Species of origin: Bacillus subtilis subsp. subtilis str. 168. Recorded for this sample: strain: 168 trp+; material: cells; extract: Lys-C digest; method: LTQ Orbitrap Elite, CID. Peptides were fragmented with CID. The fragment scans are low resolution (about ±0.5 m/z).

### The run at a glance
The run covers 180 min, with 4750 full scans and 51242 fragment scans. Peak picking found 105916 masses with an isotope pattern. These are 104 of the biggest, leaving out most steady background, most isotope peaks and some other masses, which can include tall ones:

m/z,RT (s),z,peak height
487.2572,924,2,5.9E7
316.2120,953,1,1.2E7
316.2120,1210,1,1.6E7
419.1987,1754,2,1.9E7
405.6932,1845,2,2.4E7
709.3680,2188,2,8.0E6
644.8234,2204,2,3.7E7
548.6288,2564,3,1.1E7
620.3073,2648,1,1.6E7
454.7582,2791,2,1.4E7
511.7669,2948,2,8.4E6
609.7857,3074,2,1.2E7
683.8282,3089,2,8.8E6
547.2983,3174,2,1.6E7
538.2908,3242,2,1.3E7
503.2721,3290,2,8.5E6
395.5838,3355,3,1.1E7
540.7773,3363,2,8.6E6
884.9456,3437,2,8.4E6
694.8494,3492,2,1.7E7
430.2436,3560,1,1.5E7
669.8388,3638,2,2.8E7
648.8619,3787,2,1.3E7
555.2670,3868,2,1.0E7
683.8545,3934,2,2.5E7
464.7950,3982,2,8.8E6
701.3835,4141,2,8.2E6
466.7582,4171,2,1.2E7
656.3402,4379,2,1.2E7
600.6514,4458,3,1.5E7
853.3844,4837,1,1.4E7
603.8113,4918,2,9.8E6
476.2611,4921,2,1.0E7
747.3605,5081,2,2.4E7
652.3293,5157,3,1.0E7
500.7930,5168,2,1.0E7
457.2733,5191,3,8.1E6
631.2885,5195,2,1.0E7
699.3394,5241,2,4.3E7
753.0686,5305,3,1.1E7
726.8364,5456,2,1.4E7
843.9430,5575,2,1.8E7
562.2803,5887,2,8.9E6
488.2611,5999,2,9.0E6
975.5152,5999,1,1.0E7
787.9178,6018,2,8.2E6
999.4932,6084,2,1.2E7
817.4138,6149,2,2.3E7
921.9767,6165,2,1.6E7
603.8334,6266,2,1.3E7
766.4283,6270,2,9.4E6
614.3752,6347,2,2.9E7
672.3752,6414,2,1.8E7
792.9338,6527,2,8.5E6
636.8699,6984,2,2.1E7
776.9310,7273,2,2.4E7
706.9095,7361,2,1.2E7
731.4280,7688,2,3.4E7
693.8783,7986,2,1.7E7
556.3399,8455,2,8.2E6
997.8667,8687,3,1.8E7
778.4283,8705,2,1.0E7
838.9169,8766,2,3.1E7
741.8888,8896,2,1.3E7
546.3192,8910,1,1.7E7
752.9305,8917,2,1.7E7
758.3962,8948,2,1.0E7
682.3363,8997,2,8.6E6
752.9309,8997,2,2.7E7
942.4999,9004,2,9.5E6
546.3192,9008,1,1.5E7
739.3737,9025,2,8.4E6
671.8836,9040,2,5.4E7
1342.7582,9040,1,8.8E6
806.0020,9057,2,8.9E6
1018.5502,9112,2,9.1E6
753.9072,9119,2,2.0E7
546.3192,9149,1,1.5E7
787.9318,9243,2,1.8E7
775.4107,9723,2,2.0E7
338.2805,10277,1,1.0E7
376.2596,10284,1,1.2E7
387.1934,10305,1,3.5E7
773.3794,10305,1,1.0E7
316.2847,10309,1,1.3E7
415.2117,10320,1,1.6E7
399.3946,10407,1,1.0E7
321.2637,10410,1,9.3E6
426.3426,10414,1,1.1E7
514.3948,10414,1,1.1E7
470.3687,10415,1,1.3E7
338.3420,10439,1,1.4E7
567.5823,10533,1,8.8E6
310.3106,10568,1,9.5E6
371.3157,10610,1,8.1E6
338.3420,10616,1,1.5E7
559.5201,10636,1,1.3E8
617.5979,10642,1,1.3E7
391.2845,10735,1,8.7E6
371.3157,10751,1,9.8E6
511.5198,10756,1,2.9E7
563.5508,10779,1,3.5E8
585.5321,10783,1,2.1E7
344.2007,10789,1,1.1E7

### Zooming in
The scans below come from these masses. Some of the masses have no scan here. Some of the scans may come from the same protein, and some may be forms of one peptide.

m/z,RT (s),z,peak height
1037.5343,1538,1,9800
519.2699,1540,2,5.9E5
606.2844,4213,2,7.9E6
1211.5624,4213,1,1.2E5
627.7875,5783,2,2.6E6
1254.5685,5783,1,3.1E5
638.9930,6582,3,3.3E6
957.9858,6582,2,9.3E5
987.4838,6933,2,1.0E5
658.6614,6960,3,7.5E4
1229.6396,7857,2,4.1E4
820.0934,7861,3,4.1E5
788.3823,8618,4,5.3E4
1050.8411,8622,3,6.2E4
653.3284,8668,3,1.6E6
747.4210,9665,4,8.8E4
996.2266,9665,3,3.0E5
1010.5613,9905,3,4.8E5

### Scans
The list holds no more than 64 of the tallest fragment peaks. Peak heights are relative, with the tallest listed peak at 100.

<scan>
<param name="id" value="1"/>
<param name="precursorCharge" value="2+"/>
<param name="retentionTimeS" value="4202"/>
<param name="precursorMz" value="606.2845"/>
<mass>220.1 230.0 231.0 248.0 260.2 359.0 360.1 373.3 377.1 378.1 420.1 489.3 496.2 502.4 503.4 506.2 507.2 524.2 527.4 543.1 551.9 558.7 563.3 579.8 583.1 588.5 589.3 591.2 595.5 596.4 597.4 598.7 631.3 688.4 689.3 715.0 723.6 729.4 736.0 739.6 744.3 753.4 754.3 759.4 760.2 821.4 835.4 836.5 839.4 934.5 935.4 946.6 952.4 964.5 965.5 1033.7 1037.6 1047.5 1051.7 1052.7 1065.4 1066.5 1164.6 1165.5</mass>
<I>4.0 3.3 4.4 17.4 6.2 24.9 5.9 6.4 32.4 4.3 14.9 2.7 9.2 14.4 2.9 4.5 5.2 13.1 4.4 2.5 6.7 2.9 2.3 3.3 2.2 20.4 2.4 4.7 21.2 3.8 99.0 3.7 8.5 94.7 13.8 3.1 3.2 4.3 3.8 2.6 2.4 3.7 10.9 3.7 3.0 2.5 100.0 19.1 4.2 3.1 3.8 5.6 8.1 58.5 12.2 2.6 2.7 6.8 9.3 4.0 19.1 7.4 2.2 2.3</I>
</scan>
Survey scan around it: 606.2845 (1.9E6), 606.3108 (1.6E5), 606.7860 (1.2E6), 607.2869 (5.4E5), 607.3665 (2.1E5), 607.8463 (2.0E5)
Peptide: C[+57.0215]SEFGEELIK 99%
Annotated peaks: 220.1 (a2); 230.0 (b2-18); 248.0 (b2); 260.2 (y2); 359.0 (b3-18); 360.1 (b3-18 M+1); 373.3 (y3); 377.1 (b3); 378.1 (b3 M+1); 496.2 (a4); 502.4 (y4); 503.4 (y4 M+1); 506.2 (b4-18); 524.2 (b4); 563.3 (b5-18); 597.4 (precursor-18^2); 631.3 (y5); 688.4 (y6); 689.3 (y6 M+1); 821.4 (b7-18); 835.4 (y7); 836.5 (y7 M+1); 839.4 (b7); 946.6 (y8-18); 952.4 (b8); 964.5 (y8); 965.5 (y8 M+1); 1047.5 (b9-18); 1051.7 (y9); 1052.7 (y9 M+1); 1065.4 (b9); 1066.5 (b9 M+1)

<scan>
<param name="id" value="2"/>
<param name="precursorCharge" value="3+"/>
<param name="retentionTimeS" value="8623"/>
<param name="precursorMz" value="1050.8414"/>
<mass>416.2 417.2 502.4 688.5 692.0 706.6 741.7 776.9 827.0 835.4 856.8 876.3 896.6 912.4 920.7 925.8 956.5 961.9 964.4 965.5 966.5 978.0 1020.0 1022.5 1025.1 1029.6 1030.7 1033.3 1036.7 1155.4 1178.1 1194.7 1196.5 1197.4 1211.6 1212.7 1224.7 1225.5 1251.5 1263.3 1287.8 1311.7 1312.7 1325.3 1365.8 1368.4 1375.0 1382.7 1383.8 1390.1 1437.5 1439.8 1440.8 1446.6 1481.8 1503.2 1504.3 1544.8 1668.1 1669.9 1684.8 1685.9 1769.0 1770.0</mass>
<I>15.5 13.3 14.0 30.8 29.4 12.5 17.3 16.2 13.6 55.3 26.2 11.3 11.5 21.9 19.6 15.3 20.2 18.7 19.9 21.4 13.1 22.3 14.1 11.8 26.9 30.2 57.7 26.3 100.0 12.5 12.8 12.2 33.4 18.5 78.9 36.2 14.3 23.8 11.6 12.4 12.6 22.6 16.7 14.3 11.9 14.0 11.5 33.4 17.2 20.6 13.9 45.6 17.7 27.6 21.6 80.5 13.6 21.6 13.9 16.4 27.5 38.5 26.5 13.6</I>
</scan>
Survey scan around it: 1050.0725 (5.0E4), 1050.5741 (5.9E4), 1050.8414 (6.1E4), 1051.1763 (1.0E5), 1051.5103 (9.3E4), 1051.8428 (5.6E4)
Against scan 1, this peptide measures about 1938.95 Da heavier. Recurring here: scan 1's y4, y6 and y8.
Peptide: VVTYDFARLMDGATEVK[+43.0058]C[+57.0215]SEFGEELIK 90%
Annotated peaks: 502.4 (y4); 688.5 (y6); 692.0 (y11^2); 741.7 (y12^2); 835.4 (y7 or b15^2); 856.8 (y14^2); 920.7 (y16^2); 964.4 (y8); 978.0 (y17^2); 1178.1 (y20^2); 1196.5 (b10); 1197.4 (b10 M+1); 1211.6 (y10); 1212.7 (y10 M+1); 1311.7 (b11); 1312.7 (b11 M+1); 1325.3 (b23^2); 1382.7 (y11); 1383.8 (y11 M+1); 1390.1 (b24^2); 1439.8 (b13); 1440.8 (b13 M+1); 1446.6 (b25^2); 1481.8 (y12); 1503.2 (b26^2); 1669.9 (b15); 1769.0 (b16); 1770.0 (b16 M+1)

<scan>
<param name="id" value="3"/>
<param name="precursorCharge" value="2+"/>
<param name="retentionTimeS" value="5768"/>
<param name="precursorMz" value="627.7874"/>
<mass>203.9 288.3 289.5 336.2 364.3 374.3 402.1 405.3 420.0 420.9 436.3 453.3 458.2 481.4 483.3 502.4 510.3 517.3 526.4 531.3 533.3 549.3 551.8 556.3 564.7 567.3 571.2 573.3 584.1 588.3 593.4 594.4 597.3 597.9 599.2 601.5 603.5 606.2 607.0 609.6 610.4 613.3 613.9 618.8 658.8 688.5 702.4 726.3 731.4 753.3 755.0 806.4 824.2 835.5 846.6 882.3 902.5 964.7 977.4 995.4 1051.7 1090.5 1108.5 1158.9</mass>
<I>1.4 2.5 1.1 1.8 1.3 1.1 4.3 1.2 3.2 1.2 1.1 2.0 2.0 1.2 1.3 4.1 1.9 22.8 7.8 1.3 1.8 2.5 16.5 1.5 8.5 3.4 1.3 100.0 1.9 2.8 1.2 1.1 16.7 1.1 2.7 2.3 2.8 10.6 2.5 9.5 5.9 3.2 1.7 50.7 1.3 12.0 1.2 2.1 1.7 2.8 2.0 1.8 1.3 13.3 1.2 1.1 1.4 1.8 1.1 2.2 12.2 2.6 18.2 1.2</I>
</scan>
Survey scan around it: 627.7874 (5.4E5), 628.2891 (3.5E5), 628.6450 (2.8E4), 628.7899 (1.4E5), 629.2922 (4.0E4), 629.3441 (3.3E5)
Against scan 1, the neutral mass is about 43.01 Da heavier. Shared peaks include that scan's y4, y6, y7 and y9. Moved by the same mass: scan 1's b4 to 567.3, b8 to 995.4, b9 to 1108.5.
Peptide: [+43.0058]-C[+57.0215]SEFGEELIK 90%
Annotated peaks: 402.1 (b3-18); 502.4 (y4); 517.3 (y9-18^2); 526.4 (y9^2); 549.3 (b4-18); 567.3 (b4); 606.2 (b5-18); 613.3 (y5-18); 618.8 (precursor-18^2); 688.5 (y6); 753.3 (b6); 835.5 (y7); 995.4 (b8); 1051.7 (y9); 1090.5 (b9-18); 1108.5 (b9)

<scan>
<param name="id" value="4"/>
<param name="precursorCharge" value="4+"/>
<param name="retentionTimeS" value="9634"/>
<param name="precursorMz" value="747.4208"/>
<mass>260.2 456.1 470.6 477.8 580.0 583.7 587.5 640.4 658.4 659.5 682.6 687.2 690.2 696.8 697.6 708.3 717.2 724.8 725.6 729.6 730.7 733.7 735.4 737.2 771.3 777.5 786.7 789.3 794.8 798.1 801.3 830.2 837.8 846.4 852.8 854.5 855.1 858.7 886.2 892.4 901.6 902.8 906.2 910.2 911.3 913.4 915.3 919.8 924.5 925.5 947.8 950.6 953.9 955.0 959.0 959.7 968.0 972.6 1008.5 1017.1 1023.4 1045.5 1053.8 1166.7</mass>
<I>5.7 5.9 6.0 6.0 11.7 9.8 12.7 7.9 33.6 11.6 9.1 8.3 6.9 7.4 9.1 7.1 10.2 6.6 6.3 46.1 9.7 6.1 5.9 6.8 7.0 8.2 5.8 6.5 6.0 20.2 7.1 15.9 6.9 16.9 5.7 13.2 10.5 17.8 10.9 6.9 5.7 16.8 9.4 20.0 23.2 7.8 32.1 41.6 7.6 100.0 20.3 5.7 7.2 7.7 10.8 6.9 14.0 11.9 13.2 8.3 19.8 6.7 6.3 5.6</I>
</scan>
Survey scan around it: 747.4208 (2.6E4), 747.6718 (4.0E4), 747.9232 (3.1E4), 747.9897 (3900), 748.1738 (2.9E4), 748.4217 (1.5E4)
Peptide: VNPSSVILSGVLLLEHLGWNEAADLVIK 99%
Annotated peaks: 260.2 (y2); 580.0 (y10^2); 587.5 (y5); 658.4 (y6); 659.5 (y6 M+1); 729.6 (y7); 730.7 (y7 M+1); 733.7 (y13^2); 798.1 (y14^2); 830.2 (b16^2); 854.5 (y15^2); 858.7 (y8); 906.2 (b18-18^2); 911.3 (y16^2); 915.3 (b18^2); 925.5 (y26^3); 968.0 (y17^2); 972.6 (y9); 1008.5 (b19^2 or y18-18^2); 1017.1 (y18^2); 1053.8 (b11); 1166.7 (b12)

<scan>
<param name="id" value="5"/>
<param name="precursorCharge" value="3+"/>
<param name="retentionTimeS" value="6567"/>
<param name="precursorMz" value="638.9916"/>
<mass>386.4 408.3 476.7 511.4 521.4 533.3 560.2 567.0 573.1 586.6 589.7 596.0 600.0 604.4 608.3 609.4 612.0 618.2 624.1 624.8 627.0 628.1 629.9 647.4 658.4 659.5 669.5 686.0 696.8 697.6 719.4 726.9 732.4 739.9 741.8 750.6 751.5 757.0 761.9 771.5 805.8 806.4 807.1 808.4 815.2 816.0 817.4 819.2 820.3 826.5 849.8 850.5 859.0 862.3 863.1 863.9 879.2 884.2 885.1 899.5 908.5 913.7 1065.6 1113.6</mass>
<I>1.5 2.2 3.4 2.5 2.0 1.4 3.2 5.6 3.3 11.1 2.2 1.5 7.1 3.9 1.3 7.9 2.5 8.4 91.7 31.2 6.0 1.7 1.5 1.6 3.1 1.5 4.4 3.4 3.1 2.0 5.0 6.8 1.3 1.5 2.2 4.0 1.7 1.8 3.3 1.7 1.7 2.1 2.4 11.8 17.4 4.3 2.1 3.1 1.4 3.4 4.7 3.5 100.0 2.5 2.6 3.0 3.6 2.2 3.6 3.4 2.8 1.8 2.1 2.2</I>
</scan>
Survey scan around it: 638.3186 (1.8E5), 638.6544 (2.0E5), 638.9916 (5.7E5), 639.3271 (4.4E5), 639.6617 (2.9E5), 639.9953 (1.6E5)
Peptide: VVTYDFARLMDGATEVK 99%
Annotated peaks: 604.4 (y6); 669.5 (y12^2); 719.4 (y7); 726.9 (y13^2); 808.4 (y14^2); 859.0 (y15^2); 885.1 (b16^2); 908.5 (y16^2); 1065.6 (b9)

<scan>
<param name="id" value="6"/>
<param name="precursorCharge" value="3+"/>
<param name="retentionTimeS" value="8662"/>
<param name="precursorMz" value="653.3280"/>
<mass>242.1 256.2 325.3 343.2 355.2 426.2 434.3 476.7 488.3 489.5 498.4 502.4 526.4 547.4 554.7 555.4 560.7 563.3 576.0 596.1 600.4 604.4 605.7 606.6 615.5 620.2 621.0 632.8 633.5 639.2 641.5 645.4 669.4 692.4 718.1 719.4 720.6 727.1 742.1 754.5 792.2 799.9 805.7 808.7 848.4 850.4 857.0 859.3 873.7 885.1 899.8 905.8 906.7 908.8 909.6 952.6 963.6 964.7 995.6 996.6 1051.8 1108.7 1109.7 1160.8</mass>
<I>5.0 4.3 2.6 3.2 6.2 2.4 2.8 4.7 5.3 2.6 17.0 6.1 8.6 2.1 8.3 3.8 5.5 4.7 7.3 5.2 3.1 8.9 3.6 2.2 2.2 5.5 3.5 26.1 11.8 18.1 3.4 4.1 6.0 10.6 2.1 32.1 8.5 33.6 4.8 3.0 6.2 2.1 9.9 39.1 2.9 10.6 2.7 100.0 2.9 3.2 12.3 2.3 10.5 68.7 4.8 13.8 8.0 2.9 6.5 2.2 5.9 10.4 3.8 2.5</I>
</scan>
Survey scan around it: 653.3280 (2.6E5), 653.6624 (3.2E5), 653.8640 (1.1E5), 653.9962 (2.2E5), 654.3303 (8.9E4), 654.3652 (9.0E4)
Compared with scan 5, the neutral mass is about 43.01 Da heavier. The peaks in common include scan 5's y6, y7, y13^2, y14^2, y15^2 and y16^2. Moved by the same mass, divided by the ion's charge: that scan's b9 to 1108.7, b16^2 to 906.7.
Peptide: [+43.0058]-VVTYDFARLMDGATEVK 80%; or something else 20%
Annotated peaks: 325.3 (b3-18); 343.2 (b3); 488.3 (b4-18); 498.4 (b8^2); 547.4 (y5); 554.7 (b9^2); 596.1 (y11^2); 604.4 (y6); 719.4 (y7); 720.6 (y7 M+1); 727.1 (y13^2); 742.1 (b13^2); 808.7 (y14^2); 857.0 (b15^2); 859.3 (y15^2); 906.7 (b16^2); 908.8 (y16^2); 963.6 (y9); 964.7 (y9 M+1); 995.6 (b8); 996.6 (b8 M+1); 1108.7 (b9); 1109.7 (b9 M+1)

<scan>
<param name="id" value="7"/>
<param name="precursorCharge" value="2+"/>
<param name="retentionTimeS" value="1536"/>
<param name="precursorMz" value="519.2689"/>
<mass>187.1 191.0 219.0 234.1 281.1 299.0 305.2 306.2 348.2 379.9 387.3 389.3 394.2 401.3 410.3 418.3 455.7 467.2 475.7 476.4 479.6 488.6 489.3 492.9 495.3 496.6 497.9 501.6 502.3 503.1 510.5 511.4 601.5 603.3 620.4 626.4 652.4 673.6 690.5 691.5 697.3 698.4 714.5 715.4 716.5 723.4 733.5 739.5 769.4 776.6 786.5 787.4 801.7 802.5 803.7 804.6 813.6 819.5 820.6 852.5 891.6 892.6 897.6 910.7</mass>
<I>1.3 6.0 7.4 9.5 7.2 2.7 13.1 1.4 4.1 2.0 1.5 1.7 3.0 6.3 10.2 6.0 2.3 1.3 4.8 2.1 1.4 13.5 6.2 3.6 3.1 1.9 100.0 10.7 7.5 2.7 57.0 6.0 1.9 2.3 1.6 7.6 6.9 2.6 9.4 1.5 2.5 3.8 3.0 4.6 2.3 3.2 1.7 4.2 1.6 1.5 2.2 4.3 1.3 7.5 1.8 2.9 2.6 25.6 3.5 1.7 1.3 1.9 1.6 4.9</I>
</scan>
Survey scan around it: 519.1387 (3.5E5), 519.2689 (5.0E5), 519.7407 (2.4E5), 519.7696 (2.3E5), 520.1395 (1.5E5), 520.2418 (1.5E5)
Peptide: SMEK[+43.0058]TIASK 85%; or something else 15%
Annotated peaks: 191.0 (a2); 219.0 (b2); 234.1 (y2); 305.2 (y3); 348.2 (b3); 410.3 (y7^2); 418.3 (y4); 510.5 (precursor-18^2); 603.3 (b5-17); 690.5 (y6); 691.5 (y6 M+1); 715.4 (b6-18); 716.5 (b6-18 M+1); 786.5 (b7-18); 787.4 (b7-17); 802.5 (y7-17); 803.7 (y7-17 M+1); 819.5 (y7); 820.6 (y7 M+1)

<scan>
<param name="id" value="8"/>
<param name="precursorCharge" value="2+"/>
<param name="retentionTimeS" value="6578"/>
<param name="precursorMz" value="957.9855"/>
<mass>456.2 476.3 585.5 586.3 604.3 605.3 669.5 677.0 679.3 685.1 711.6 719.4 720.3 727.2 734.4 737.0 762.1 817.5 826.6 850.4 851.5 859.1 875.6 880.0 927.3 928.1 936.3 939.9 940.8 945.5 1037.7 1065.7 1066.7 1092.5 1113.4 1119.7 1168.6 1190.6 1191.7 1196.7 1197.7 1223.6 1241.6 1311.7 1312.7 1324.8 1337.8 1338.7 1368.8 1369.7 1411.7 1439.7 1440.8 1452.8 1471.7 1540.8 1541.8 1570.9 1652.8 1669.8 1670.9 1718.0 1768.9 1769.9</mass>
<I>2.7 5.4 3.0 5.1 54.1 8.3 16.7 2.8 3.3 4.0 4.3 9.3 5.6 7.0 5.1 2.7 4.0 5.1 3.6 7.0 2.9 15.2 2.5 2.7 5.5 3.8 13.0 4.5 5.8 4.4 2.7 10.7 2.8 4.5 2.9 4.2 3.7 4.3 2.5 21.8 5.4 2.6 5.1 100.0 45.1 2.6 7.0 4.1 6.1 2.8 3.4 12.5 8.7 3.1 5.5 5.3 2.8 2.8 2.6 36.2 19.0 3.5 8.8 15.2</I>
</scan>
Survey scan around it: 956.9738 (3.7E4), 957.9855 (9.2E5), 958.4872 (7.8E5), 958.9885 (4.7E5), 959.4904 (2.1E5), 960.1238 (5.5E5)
The same neutral mass as scan 5, in a different charge state and at about the same time. The peaks in common include that scan's b9, y6, y7, y12^2 and y15^2.
Peptide: VVTYDFARLMDGATEVK 99%
Annotated peaks: 476.3 (y4); 586.3 (y6-18); 604.3 (y6); 605.3 (y6 M+1); 669.5 (y12^2); 719.4 (y7); 720.3 (y7 M+1); 850.4 (y8); 851.5 (y8 M+1); 859.1 (y15^2); 945.5 (y9-18); 1037.7 (a9); 1065.7 (b9); 1066.7 (b9 M+1); 1119.7 (y10); 1168.6 (a10); 1190.6 (y11); 1191.7 (y11 M+1); 1196.7 (b10); 1197.7 (b10 M+1); 1311.7 (b11); 1312.7 (b11 M+1); 1337.8 (y12); 1338.7 (y12 M+1); 1368.8 (b12); 1369.7 (b12 M+1); 1411.7 (a13); 1439.7 (b13); 1440.8 (b13 M+1); 1452.8 (y13); 1540.8 (b14); 1541.8 (b14 M+1); 1652.8 (b15-17); 1669.8 (b15); 1670.9 (b15 M+1); 1768.9 (b16)

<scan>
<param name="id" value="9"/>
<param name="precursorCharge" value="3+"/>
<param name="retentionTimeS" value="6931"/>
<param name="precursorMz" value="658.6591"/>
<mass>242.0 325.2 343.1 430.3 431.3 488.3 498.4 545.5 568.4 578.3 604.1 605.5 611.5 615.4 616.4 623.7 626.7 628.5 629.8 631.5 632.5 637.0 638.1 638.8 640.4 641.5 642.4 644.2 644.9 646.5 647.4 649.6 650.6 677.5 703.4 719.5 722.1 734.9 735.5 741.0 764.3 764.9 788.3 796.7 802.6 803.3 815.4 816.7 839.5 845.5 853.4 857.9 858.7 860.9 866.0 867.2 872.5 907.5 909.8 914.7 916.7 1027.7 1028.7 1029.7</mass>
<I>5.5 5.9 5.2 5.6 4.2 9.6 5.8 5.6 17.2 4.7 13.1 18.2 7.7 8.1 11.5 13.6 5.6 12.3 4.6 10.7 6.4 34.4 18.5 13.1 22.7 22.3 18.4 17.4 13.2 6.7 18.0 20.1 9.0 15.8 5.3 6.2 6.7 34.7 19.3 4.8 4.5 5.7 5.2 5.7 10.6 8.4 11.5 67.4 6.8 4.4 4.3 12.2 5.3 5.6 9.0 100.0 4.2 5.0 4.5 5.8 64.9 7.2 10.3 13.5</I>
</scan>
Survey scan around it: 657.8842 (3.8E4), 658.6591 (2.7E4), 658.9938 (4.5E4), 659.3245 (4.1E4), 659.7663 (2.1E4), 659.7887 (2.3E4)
Peptide: [+43.0058]-VVTYDFARLM[+15.9949]DGATEVK 80%; or something else 20%
Annotated peaks: 242.0 (b2); 325.2 (b3-18); 343.1 (b3); 488.3 (b4-18); 498.4 (b8^2); 568.4 (y10^2); 604.1 (y11^2 or y6); 628.5 (b10^2); 677.5 (y12^2); 719.5 (y7); 734.9 (y13^2); 816.7 (y14^2); 839.5 (b7); 867.2 (y15^2); 914.7 (b16^2); 916.7 (y16^2)

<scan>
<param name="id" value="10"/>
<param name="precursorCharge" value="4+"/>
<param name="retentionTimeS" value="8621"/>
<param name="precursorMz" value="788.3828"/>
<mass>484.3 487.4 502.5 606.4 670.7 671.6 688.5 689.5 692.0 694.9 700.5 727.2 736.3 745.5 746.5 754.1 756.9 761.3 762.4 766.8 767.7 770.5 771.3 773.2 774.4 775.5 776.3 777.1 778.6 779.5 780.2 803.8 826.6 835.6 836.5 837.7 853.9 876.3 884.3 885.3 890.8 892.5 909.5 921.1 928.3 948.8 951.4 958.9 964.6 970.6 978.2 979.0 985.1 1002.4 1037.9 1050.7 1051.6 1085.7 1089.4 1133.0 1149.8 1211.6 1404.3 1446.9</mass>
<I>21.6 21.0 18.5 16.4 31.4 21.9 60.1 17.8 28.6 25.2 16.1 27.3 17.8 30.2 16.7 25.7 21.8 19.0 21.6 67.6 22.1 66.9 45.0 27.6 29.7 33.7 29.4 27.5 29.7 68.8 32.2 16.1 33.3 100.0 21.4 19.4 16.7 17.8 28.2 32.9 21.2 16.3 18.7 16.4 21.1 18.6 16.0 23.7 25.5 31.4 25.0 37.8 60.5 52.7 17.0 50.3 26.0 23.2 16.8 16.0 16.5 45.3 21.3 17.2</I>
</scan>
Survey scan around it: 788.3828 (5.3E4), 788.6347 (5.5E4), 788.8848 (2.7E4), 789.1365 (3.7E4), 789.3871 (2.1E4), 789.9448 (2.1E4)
Peptide: VVTYDFARLMDGATEVK[+43.0058]C[+57.0215]SEFGEELIK 40%; or something else 60%
Annotated peaks: 484.3 (y4-18); 502.5 (y4); 606.4 (y10^2); 688.5 (y6); 689.5 (y6 M+1); 692.0 (y11^2); 826.6 (b15-18^2); 835.6 (y7 or b15^2); 885.3 (b16^2); 951.4 (y24^3); 964.6 (y8); 970.6 (b17^2); 978.2 (y17^2); 985.1 (y25^3); 1002.4 (b26^3); 1050.7 (b18^2); 1149.8 (b20-18^2); 1211.6 (y10)

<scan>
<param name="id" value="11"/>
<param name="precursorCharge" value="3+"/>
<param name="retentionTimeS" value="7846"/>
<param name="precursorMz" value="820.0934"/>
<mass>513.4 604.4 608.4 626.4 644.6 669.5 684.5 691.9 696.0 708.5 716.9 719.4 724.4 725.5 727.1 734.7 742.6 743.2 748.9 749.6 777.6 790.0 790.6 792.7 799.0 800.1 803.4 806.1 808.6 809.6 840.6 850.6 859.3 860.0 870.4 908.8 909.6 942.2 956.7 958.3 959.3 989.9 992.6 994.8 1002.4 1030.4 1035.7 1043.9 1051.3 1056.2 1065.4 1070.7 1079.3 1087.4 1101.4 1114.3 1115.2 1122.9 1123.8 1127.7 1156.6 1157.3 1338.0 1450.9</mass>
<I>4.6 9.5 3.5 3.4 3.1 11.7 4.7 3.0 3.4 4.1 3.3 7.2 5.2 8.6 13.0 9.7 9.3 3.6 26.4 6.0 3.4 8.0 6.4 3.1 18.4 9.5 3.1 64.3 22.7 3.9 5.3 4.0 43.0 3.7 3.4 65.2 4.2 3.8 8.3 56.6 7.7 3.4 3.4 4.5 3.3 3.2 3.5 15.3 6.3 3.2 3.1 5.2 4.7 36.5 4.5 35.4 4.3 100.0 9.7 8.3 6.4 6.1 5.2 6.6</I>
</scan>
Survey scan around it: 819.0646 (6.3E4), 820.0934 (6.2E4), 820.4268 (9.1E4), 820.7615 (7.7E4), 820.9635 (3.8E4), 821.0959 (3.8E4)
Against scan 8, this peptide measures about 543.30 Da heavier. Recurring here: that scan's y6, y7, y12^2 and y15^2.
Peptide: TIASK[+43.0058]VVTYDFARLMDGATEVK 85%; or something else 15%
Annotated peaks: 604.4 (y6); 669.5 (y12^2); 719.4 (y7); 725.5 (b7-17 or y19^3); 727.1 (y13^2); 742.6 (b7); 748.9 (b13^2 or y20^3); 808.6 (y14^2); 859.3 (y15^2); 908.8 (y16^2); 956.7 (b17^2); 958.3 (y17^2); 1043.9 (y18^2); 1087.4 (y19^2); 1122.9 (y20^2); 1156.6 (b21^2)

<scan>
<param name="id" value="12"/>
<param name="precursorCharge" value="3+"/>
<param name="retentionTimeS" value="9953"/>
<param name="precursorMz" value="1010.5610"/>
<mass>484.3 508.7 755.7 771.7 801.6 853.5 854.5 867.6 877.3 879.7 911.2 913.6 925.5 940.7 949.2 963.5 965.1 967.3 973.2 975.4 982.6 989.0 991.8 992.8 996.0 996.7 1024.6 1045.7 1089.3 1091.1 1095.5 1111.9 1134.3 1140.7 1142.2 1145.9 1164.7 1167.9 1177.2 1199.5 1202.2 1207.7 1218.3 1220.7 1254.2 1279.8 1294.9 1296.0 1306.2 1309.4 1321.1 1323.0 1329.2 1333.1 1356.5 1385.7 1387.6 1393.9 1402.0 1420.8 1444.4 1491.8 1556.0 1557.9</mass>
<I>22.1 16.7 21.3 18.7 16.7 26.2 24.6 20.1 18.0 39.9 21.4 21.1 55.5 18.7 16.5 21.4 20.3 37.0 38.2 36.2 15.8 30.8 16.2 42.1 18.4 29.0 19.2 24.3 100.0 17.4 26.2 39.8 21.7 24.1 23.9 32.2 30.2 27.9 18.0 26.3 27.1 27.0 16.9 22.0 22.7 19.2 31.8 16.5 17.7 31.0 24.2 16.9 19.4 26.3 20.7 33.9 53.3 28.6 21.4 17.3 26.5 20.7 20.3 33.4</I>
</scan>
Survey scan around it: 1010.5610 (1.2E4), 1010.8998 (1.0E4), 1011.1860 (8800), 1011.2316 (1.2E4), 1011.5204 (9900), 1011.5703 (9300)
Peptide: [+43.0058]-VNPSSVILSGVLLLEHLGWNEAADLVIK 35%; or something else 65%
Annotated peaks: 853.5 (b8); 911.2 (y16^2); 925.5 (y26^3); 940.7 (b9); 963.5 (y27^3); 967.3 (y17^2); 1045.7 (y19^2); 1089.3 (y20^2); 1140.7 (y10-18); 1142.2 (b21-18^2); 1145.9 (y21^2); 1202.2 (y22^2); 1279.8 (b24^2); 1385.7 (b26^2); 1387.6 (y26^2); 1444.4 (y27^2)

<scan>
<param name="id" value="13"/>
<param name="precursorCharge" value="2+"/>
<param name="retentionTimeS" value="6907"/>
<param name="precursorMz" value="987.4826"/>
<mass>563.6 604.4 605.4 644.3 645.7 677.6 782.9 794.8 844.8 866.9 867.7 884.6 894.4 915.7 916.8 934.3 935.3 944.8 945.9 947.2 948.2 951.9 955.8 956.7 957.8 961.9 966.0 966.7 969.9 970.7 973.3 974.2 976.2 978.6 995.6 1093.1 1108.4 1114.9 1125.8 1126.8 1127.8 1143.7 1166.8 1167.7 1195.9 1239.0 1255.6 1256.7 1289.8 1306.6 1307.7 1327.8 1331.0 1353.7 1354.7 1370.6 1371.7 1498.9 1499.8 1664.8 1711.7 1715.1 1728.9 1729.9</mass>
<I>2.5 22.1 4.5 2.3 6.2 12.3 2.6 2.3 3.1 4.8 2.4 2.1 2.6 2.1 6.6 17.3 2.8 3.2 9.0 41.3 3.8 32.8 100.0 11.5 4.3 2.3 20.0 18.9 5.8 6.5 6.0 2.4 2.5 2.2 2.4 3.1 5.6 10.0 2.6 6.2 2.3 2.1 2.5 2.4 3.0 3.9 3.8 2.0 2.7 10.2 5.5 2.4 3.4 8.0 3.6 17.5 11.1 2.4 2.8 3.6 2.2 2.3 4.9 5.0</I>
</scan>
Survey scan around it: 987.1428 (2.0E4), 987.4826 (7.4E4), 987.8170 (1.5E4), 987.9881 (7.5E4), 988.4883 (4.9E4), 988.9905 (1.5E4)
Relative to scan 8, this peptide measures about 58.99 Da heavier. The peaks in common include that scan's y6. Moved by the same mass: scan 8's b10 to 1255.6, b11 to 1370.6, b13 to 1498.9, b15 to 1728.9.
Peptide: [+43.0058]-VVTYDFARLM[+15.9949]DGATEVK 85%; or something else 15%
Annotated peaks: 604.4 (y6); 605.4 (y6 M+1); 677.6 (y12^2); 995.6 (b8); 1255.6 (b10); 1256.7 (b10 M+1); 1370.6 (b11); 1371.7 (b11 M+1); 1498.9 (b13); 1499.8 (b13 M+1); 1711.7 (b15-17); 1728.9 (b15); 1729.9 (b15 M+1)

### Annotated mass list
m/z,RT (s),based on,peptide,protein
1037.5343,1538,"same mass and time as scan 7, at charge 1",SMEK[+43.0058]TIASK,icd
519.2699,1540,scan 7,SMEK[+43.0058]TIASK,icd
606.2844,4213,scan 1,C[+57.0215]SEFGEELIK,icd
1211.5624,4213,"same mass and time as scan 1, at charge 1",C[+57.0215]SEFGEELIK,icd
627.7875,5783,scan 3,[+43.0058]-C[+57.0215]SEFGEELIK,icd
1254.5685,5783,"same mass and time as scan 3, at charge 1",[+43.0058]-C[+57.0215]SEFGEELIK,icd
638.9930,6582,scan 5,VVTYDFARLMDGATEVK,icd
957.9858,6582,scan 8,VVTYDFARLMDGATEVK,icd
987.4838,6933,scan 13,[+43.0058]-VVTYDFARLM[+15.9949]DGATEVK,icd
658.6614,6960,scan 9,[+43.0058]-VVTYDFARLM[+15.9949]DGATEVK (uncertain),"icd, if the peptide is right"
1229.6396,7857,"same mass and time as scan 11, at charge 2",TIASK[+43.0058]VVTYDFARLMDGATEVK,icd
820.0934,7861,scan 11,TIASK[+43.0058]VVTYDFARLMDGATEVK,icd
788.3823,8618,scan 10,VVTYDFARLMDGATEVK[+43.0058]C[+57.0215]SEFGEELIK (only a guess),"icd, if the peptide is right"
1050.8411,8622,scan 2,VVTYDFARLMDGATEVK[+43.0058]C[+57.0215]SEFGEELIK,icd
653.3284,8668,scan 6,[+43.0058]-VVTYDFARLMDGATEVK (uncertain),"icd, if the peptide is right"
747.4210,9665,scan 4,VNPSSVILSGVLLLEHLGWNEAADLVIK,icd
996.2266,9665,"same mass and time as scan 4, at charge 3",VNPSSVILSGVLLLEHLGWNEAADLVIK,icd
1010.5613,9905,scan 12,[+43.0058]-VNPSSVILSGVLLLEHLGWNEAADLVIK (only a guess),"icd, if the peptide is right"

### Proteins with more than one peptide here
- Scans 1, 2, 3, 4, 5, 7, 8, 11 and 13: 6 peptides of Isocitrate dehydrogenase [NADP] (icd, P39126). These scans cover residues 357-420 of its 423 residues. Scans 6, 9, 10 and 12 may belong here too.